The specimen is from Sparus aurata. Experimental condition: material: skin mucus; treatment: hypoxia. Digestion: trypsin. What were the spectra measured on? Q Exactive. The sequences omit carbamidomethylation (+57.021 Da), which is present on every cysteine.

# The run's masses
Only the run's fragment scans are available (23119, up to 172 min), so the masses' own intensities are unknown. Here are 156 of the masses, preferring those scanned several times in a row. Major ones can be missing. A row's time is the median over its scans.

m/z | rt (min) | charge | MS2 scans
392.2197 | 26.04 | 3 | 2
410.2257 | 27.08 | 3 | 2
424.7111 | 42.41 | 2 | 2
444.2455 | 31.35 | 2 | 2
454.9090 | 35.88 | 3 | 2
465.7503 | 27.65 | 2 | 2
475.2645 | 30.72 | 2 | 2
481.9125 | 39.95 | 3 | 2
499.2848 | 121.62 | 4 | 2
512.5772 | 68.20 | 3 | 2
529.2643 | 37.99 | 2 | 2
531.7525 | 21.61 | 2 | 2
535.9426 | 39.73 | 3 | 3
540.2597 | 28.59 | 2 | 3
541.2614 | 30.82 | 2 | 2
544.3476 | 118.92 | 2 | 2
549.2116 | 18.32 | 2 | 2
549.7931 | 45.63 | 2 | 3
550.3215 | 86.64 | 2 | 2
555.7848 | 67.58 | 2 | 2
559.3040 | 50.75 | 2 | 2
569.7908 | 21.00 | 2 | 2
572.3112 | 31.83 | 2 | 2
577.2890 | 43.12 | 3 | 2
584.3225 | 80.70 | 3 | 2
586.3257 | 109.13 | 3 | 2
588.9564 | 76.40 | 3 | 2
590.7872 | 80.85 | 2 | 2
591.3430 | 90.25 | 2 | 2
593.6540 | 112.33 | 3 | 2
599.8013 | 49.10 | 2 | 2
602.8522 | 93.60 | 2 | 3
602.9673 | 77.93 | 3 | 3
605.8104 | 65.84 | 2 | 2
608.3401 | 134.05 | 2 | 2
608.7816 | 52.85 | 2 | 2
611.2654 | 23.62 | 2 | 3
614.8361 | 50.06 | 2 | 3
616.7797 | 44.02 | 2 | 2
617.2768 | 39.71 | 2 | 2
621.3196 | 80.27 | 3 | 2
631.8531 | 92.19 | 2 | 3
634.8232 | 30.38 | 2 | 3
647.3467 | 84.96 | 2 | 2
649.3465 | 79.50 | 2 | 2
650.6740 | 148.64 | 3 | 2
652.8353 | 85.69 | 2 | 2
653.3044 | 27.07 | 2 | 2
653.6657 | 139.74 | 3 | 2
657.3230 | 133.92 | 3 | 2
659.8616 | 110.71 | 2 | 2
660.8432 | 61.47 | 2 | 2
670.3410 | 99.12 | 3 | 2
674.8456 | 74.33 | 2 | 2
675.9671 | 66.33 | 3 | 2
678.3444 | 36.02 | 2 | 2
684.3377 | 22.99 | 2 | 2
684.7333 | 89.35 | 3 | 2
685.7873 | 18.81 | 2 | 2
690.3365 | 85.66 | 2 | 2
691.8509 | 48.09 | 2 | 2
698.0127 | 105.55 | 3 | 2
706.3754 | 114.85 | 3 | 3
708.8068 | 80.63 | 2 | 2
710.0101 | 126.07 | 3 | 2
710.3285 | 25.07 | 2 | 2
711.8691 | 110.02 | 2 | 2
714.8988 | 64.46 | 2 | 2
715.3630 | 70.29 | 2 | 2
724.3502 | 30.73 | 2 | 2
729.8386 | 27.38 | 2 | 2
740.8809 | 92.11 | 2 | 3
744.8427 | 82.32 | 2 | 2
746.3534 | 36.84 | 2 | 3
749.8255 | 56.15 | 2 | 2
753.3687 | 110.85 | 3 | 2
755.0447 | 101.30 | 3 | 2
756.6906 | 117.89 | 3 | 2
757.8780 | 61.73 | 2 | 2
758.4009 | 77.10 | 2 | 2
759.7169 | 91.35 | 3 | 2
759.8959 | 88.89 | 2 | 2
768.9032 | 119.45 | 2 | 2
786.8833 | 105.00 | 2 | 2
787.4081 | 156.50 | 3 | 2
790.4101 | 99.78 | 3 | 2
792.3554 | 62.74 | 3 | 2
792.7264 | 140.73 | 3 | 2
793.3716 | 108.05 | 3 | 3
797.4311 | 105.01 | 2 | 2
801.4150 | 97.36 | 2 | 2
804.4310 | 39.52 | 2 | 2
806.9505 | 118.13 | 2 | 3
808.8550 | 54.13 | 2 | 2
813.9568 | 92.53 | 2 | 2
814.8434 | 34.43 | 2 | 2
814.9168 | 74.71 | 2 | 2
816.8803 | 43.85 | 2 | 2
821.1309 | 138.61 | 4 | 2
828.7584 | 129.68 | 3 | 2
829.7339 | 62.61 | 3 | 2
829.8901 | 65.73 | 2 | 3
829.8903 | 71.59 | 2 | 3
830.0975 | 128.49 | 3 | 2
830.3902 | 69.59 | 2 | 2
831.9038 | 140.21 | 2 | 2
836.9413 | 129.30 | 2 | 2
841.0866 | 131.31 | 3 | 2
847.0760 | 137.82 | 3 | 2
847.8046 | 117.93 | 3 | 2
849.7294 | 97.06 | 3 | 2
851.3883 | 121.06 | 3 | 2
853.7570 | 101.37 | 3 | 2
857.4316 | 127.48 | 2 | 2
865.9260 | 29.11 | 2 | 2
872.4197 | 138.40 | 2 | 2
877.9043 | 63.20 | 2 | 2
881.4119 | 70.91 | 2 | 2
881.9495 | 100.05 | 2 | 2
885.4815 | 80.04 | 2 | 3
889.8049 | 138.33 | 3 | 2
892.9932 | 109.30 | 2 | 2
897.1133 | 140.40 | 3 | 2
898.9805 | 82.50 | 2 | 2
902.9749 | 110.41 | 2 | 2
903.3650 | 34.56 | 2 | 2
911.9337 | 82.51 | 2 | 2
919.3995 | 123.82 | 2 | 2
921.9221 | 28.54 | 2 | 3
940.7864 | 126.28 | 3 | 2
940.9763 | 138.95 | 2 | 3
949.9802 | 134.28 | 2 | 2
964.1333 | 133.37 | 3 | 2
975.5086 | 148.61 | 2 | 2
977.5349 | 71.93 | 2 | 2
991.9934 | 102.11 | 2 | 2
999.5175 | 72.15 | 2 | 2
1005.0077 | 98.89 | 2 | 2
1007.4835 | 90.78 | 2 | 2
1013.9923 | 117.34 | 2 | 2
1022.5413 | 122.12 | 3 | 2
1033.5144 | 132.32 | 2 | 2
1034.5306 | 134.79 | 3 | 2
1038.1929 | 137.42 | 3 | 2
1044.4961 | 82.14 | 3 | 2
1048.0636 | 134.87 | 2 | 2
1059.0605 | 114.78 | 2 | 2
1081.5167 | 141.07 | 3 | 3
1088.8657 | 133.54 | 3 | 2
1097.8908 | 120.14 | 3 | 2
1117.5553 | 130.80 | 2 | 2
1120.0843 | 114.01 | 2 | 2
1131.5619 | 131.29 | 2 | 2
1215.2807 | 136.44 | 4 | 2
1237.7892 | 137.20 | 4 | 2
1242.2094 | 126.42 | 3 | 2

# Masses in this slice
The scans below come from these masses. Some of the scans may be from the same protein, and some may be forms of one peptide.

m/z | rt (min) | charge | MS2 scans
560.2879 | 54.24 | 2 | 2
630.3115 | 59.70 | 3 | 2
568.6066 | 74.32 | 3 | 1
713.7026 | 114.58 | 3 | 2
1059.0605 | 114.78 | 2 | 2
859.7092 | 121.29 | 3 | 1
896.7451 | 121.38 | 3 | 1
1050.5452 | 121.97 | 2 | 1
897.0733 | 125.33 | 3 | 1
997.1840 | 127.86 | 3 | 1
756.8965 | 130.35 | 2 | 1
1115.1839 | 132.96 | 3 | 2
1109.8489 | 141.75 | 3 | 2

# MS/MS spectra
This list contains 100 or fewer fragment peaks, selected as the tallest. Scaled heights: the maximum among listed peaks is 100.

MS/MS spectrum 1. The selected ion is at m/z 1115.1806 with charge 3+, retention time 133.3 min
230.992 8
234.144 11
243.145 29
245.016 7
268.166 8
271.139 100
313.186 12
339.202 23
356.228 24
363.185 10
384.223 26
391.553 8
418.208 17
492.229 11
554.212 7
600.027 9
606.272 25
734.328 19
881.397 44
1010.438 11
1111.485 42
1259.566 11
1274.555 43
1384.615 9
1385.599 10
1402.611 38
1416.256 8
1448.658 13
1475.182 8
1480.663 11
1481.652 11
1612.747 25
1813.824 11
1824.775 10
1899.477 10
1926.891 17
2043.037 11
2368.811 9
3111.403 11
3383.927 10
Interpreted peaks:
ion	m/z
y2 +SK	234.144
y3 +E	363.185
y4 +E	492.229
y5 +N	606.272
y6 +Q	734.328
y7 +F	881.397
y8 +E	1010.438
y9 +T	1111.485
y10 +Y	1274.555
y11 +Q	1402.611
y13 +PI	1612.747
y16 +GGS	1813.824
y17 +L	1926.891
y25++	1480.663
b4	271.139
b5 +I	384.223
y11-H2O	1384.615
y11-NH3	1385.599
y22-NH3++	1259.566
y25-CH4SO++	1448.658
a4	243.145
a5	356.228
int(PIQ)	339.202
int(FMM[Oxidation]Q)	554.212
Proposed peptide: GAAAIFMM[Oxidation]QLDDHLGGSPIQYTEFQNEESK
Estimated probability: 50%
Lower-ranked matches: GAAAIFM[Oxidation]MQLDDHLGGSPIQYTEFQNEESK 45%

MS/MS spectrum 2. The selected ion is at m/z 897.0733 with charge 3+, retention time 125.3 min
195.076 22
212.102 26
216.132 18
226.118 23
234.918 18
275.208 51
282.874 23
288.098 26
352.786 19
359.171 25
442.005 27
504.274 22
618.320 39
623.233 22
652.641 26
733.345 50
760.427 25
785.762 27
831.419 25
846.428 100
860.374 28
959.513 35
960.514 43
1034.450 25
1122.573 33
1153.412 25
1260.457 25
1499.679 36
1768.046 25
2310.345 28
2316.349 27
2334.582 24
Interpreted peaks:
ion	m/z
y2 +KK	275.208
y5 +GGN[Deamidated]	504.274
y6 +N	618.320
y7 +D	733.345
y8 +L	846.428
y9 +I	959.513
y10 +Y	1122.573
b2 +NP	212.102
b3 +F	359.171
b7	860.374
b2-NH3	195.076
Proposed peptide: NPFQQNMLSMSECYILDNGGN[Deamidated]KK
Estimated probability: 80%

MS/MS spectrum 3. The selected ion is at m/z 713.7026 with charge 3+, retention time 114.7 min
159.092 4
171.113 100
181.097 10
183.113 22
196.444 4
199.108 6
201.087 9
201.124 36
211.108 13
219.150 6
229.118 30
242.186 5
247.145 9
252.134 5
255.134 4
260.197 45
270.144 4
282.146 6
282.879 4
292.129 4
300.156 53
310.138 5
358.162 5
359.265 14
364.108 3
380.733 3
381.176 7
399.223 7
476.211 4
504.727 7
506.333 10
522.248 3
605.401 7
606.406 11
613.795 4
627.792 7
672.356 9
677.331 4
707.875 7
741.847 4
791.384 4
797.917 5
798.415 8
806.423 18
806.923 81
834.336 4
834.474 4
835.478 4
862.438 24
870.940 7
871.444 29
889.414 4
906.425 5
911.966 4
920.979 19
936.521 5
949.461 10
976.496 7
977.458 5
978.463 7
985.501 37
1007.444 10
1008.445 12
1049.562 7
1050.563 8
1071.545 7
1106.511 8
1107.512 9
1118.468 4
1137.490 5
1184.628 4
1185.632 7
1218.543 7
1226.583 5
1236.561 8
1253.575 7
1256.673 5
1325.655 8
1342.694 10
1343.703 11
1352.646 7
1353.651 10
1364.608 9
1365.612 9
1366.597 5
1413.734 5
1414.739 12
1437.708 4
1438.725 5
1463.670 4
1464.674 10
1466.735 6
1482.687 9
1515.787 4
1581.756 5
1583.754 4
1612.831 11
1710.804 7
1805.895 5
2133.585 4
Interpreted peaks: -
Proposed peptide: not identified

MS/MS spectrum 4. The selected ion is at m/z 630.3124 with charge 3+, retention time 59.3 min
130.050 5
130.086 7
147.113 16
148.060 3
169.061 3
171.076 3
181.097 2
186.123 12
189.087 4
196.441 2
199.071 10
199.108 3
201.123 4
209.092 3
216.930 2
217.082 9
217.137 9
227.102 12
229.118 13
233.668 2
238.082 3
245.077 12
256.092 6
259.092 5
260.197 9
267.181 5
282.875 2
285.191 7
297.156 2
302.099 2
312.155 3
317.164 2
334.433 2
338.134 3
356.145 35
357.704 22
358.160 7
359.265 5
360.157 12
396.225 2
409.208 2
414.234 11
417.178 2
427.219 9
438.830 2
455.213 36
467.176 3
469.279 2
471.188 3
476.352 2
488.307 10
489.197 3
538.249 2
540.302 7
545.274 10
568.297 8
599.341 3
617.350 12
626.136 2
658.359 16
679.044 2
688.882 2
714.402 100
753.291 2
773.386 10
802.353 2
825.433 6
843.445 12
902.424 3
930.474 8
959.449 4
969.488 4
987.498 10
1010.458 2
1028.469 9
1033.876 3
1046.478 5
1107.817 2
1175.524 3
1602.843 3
Interpreted peaks:
ion	m/z
y1 +K	147.113
y2 +I	260.197
y3 +V	359.265
y4 +E	488.307
y5 +E	617.350
y6 +P	714.402
y6++	357.704
y7 +E	843.445
y8 +S	930.474
y9 +G	987.498
b2 +GK	186.123
b3 +V	285.191
b4 +E	414.234
b5 +M	545.274
b6 +I	658.359
b7 +D	773.386
b8 +E	902.424
b9 +G	959.449
b10 +S	1046.478
b11 +E	1175.524
y1-NH3	130.086
y5-H2O	599.341
y7-H2O	825.433
y9-H2O	969.488
b3-H2O	267.181
b4-H2O	396.225
b4-NH3++	199.108
b10-H2O	1028.469
int(SE-CO)	189.087
int(SE-H2O)	199.071
int(VE-CO)	201.123
int(EP-H2O)	209.092
int(SE)	217.082
int(EP)	227.102
int(VE)	229.118
int(DE)	245.077
int(EE)	259.092
int(DEG)	302.099
int(EPE-H2O)	338.134
int(EPE)	356.145
int(IDE)	358.160
int(VEM)	360.157
int(PEEV)	455.213
int(EMID)	489.197
int(PEEVI)	568.297
Proposed peptide: GKVEMIDEGSEPEEVIK
Estimated probability: 99%

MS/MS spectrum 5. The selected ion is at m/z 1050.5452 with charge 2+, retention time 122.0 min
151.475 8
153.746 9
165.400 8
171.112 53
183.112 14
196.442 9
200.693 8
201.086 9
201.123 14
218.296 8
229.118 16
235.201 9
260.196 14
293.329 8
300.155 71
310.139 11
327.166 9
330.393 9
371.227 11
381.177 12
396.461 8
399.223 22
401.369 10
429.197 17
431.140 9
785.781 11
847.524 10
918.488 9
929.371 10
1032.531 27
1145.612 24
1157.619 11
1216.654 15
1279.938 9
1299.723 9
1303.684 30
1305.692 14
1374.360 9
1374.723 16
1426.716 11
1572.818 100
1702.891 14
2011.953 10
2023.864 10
Interpreted peaks:
ion	m/z
y2 +LK	260.196
y8	918.488
y9 +N	1032.531
y10 +L	1145.612
y11 +A	1216.654
y12 +S	1303.684
y13 +A	1374.723
y15 +PT	1572.818
b2 +AV	171.112
b3 +E	300.155
b4 +V	399.223
a4	371.227
int(VE-CO)	201.123
int(VE)	229.118
Proposed peptide: AVEVEPTASALNTN[Ammonia-loss]DVFVLK
Estimated probability: 55%
Lower-ranked matches: AVEVEPTASALN[Ammonia-loss]TNDVFVLK 10%

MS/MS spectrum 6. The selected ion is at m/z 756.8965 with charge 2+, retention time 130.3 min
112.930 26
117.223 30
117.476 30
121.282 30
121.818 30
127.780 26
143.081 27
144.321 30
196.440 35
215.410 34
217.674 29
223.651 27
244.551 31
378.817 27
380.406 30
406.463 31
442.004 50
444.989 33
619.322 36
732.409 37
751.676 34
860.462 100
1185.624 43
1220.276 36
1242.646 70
Interpreted peaks: -
Proposed peptide: no confident match

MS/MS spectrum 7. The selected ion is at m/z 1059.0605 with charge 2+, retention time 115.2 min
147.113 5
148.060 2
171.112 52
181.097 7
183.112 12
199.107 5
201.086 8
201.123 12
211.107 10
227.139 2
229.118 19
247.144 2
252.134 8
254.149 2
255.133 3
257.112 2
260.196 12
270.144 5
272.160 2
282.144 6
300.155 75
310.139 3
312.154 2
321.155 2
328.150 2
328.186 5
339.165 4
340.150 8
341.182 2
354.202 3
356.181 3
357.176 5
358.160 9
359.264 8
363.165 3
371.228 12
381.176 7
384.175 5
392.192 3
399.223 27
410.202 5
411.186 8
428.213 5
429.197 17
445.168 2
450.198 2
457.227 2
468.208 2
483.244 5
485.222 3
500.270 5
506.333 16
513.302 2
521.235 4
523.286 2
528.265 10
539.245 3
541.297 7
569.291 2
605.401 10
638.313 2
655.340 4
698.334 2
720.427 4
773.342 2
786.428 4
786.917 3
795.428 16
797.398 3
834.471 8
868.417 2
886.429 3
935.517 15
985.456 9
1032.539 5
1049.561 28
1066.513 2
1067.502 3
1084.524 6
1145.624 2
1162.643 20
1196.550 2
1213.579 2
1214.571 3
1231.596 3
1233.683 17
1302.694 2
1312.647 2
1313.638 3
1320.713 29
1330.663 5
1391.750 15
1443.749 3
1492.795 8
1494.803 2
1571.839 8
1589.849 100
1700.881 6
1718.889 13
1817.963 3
Interpreted peaks:
ion	m/z
y1 +K	147.113
y2 +L	260.196
y3 +V	359.264
y4 +F	506.333
y5 +V	605.401
y6 +D	720.427
y7 +N	834.471
y8 +T	935.517
y9 +N	1049.561
y10 +L	1162.643
y11 +A	1233.683
y12 +S	1320.713
y13 +A	1391.750
y14 +T	1492.795
y15 +P	1589.849
y15++	795.428
y16 +E	1718.889
y17 +V	1817.963
b2 +AV	171.112
b3 +E	300.155
b4 +V	399.223
b5 +E	528.265
b8 +PTA	797.398
y9-NH3	1032.539
y10-NH3	1145.624
y12-H2O	1302.694
y15-H2O	1571.839
y15-H2O++	786.428
y15-NH3++	786.917
y16-H2O	1700.881
b3-H2O	282.144
a3	272.160
a4	371.228
a5	500.270
int(PT-H2O)	181.097
int(PT)	199.107
int(VE-CO)	201.123
int(VE-H2O)	211.107
int(VE)	229.118
int(VF)	247.144
int(PTA-H2O)	252.134
int(PTA)	270.144
int(EPT-H2O)	310.139
int(EPT)	328.150
int(VEV)	328.186
int(EVE-H2O)	340.150
int(PTAS)	357.176
int(EVE)	358.160
int(PTASA)	428.213
int(NTND)	445.168
int(VEVE)	457.227
int(PTASAL)	541.297
Proposed peptide: AVEVEPTASALNTNDVFVLK
Estimated probability: 99%

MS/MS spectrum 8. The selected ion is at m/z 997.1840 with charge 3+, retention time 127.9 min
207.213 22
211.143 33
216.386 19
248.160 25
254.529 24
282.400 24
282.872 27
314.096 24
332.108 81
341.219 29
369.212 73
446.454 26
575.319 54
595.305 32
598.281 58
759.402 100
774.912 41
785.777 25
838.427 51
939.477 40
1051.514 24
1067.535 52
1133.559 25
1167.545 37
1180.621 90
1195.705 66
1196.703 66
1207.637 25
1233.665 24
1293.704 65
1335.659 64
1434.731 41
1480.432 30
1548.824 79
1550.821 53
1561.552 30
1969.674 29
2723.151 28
Interpreted peaks: -
Proposed peptide: no confident match

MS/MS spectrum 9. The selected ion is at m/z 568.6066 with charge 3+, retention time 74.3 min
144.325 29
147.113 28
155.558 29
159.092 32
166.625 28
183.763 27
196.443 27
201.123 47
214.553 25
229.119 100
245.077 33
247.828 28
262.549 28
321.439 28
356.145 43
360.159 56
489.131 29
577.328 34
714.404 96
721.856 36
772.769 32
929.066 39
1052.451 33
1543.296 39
Against scan 4, the neutral mass is about 185.12 Da lighter. The peaks in common include scan 4's y1 and y6. Shifted by that mass: that scan's b4 to 229.119 (b2 here), b5 to 360.159 (b3 here).
Interpreted peaks:
ion	m/z
y1 +K	147.113
y6	714.404
b2 +VE	229.119
b3 +M	360.159
a2	201.123
int(EPE)	356.145
Proposed peptide: VEMIDEGSEPEEVIK
Estimated probability: 90%

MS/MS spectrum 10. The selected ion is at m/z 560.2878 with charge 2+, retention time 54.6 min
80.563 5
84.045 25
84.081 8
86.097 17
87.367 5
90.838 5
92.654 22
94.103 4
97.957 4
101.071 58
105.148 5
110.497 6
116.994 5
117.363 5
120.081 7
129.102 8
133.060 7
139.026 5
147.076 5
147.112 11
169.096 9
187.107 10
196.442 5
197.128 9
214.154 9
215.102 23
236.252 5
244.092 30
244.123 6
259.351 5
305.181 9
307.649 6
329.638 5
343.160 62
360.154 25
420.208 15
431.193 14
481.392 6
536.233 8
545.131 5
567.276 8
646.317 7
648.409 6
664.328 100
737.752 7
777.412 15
Interpreted peaks:
ion	m/z
y1 +K	147.112
y3 +AS	305.181
y4 +D	420.208
y5 +F	567.276
y6 +P	664.328
y7 +I	777.412
b2 +VD	215.102
b3 +Q	343.160
y1-H2O	129.102
y6-H2O	646.317
a2	187.107
int(DQ)	244.092
int(PFD)	360.154
int(PFDA)	431.193
immonium Q-NH3	84.045
immonium K-NH3	84.081
immonium L/I	86.097
immonium Q	101.071
immonium F	120.081
Proposed peptide: VDQIPFDASK
Estimated probability: 99%

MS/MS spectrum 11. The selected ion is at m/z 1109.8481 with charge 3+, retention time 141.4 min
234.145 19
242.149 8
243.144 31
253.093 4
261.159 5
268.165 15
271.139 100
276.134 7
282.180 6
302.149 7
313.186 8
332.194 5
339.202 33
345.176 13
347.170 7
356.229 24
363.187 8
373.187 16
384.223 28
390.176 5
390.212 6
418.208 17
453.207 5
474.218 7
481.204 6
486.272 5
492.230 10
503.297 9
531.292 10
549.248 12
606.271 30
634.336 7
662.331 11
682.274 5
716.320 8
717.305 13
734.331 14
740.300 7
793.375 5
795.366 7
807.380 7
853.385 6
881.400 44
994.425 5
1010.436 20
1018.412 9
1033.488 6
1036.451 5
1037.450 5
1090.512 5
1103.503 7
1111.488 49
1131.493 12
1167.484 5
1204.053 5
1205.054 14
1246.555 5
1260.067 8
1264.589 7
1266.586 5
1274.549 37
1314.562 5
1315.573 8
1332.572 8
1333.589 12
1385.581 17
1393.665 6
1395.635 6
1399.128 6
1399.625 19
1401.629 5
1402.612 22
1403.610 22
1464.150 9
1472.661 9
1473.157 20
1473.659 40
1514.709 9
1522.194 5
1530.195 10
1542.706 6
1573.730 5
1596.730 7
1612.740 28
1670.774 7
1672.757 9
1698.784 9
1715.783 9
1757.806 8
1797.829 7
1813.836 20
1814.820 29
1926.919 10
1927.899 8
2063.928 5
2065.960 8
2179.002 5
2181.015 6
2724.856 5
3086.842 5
Interpreted peaks:
ion	m/z
y2 +SK	234.145
y3 +E	363.187
y4 +E	492.230
y5 +N	606.271
y6 +Q	734.331
y7 +F	881.400
y8 +E	1010.436
y9 +T	1111.488
y10 +Y	1274.549
y11 +Q	1402.612
y13 +PI	1612.740
y16 +GGS	1813.836
y17 +L	1926.919
y19 +DH	2179.002
y21++ +LD	1204.053
y23++ +MQ	1333.589
y24++ +M	1399.128
y25++ +F	1472.661
b4	271.139
b5 +I	384.223
b6 +F	531.292
b7 +M	662.331
b8 +M	793.375
b13	1401.629
b14 +L	1514.709
b17 +GGS	1715.783
y3-H2O	345.176
y4-H2O	474.218
y6-H2O	716.320
y6-NH3	717.305
y11-NH3	1385.581
y25-NH3++	1464.150
b12-H2O	1246.555
a4	243.144
a5	356.229
a6	503.297
a7	634.336
int(QL)	242.149
int(DH)	253.093
int(IF)	261.159
int(FQ)	276.134
int(AIF)	332.194
int(PIQ)	339.202
int(MQL)	373.187
int(FQN)	390.176
int(LDDH)	481.204
y24++ isotope	1399.625
y11 isotope	1403.610
y25++ isotope	1473.157
y25++ 2nd isotope	1473.659
Proposed peptide: GAAAIFMMQLDDHLGGSPIQYTEFQNEESK
Estimated probability: 99%

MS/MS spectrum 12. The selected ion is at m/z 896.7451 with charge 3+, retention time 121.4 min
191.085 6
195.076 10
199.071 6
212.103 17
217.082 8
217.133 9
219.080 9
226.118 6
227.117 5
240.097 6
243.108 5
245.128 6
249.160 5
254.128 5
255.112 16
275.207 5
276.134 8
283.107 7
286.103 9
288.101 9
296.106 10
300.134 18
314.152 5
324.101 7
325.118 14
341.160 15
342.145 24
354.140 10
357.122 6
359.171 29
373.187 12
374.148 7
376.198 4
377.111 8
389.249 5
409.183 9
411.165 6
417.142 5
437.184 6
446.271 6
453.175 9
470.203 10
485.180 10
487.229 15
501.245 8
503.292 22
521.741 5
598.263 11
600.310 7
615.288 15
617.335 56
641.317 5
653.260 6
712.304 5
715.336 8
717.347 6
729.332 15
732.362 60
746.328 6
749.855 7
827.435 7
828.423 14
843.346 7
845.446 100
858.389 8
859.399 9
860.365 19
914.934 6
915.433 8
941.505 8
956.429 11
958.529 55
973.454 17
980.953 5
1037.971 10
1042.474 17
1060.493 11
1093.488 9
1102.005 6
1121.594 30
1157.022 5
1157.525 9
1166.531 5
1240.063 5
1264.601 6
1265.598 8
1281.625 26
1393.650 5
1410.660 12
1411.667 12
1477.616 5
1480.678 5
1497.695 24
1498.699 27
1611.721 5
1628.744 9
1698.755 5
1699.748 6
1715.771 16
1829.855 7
Interpreted peaks:
ion	m/z
y2 +KK	275.207
y3 +N	389.249
y4 +G	446.271
y5 +G	503.292
y6 +N	617.335
y7 +D	732.362
y8 +L	845.446
y9 +I	958.529
y10 +Y	1121.594
y11 +C	1281.625
y11++	641.317
y12 +E	1410.660
y13 +S	1497.695
y14 +M	1628.744
y15 +S	1715.771
y15++	858.389
y16++ +L	914.934
b2 +NP	212.103
b3 +F	359.171
b4 +Q	487.229
b5 +Q	615.288
b6 +N	729.332
b7 +M	860.365
b8 +L	973.454
b9 +S	1060.493
y6-NH3	600.310
y7-NH3	715.336
y8-H2O	827.435
y8-NH3	828.423
y9-NH3	941.505
y11-NH3	1264.601
y12-NH3	1393.650
y13-NH3	1480.678
y14-NH3	1611.721
y15-NH3	1698.755
y20-NH3++	1157.022
b2-NH3	195.076
b3-H2O	341.160
b3-NH3	342.145
b4-NH3	470.203
b5-NH3	598.263
b6-NH3	712.304
b7-NH3	843.346
b8-NH3	956.429
b9-H2O	1042.474
int(SM-CO)	191.085
int(SE-H2O)	199.071
int(SE)	217.082
int(PF-CO)	217.133
int(SM)	219.080
int(QN)	243.108
int(PF)	245.128
int(FQ)	276.134
int(CY-CO)	296.106
int(CY)	324.101
int(PFQ)	373.187
int(QNM)	374.148
int(SEC)	377.111
int(CYI)	437.184
int(PFQQ)	501.245
int(PFQQNM)	746.328
y16++ isotope	915.433
y20-NH3++ isotope	1157.525
y11-NH3 isotope	1265.598
y12 isotope	1411.667
y13 isotope	1498.699
y15-NH3 isotope	1699.748
Proposed peptide: NPFQQNMLSMSECYILDNGGNKK
Estimated probability: 99%

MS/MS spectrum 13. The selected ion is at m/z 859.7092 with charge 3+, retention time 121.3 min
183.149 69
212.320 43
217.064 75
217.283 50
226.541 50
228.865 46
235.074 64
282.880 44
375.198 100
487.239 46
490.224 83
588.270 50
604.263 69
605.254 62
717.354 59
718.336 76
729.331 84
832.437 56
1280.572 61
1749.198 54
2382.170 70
Interpreted peaks:
ion	m/z
y4	375.198
y5 +N[Deamidated]	490.224
y6 +D	605.254
y7 +L	718.336
b6	729.331
Proposed peptide: NPFQQNMLSM[Oxidation]SECYILDN[Deamidated]GGNK
Estimated probability: 75%
Lower-ranked matches: NPFQQNM[Oxidation]LSMSECYILDN[Deamidated]GGNK 15%

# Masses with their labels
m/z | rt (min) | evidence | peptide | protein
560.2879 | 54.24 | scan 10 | VDQIPFDASK | scinla
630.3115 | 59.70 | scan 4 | GKVEMIDEGSEPEEVIK | scinla
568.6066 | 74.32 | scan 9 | VEMIDEGSEPEEVIK | scinla
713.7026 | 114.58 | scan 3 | unknown | -
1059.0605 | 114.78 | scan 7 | AVEVEPTASALNTNDVFVLK | scinla
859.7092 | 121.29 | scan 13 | NPFQQNMLSM[Oxidation]SECYILDN[Deamidated]GGNK (site uncertain) | scinla
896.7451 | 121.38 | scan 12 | NPFQQNMLSMSECYILDNGGNKK | scinla
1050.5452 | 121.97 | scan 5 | AVEVEPTASALNTN[Ammonia-loss]DVFVLK (uncertain) | scinla, if the peptide is right
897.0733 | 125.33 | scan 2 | NPFQQNMLSMSECYILDNGGN[Deamidated]KK (uncertain) | scinla, if the peptide is right
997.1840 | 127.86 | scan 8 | unknown | -
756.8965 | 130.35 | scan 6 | unknown | -
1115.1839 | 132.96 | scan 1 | GAAAIFMM[Oxidation]QLDDHLGGSPIQYTEFQNEESK (site uncertain) | scinla
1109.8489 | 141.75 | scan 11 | GAAAIFMMQLDDHLGGSPIQYTEFQNEESK | scinla

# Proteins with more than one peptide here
- Scans 1, 4, 7, 9, 10, 11, 12 and 13: 7 peptides of Scinderin like a (scinla, A0A671V0U3). These scans cover residues 69-98, 199-215, 248-270, 345-354 and 506-525 of its 716 residues. Scans 2 and 5 may belong here too.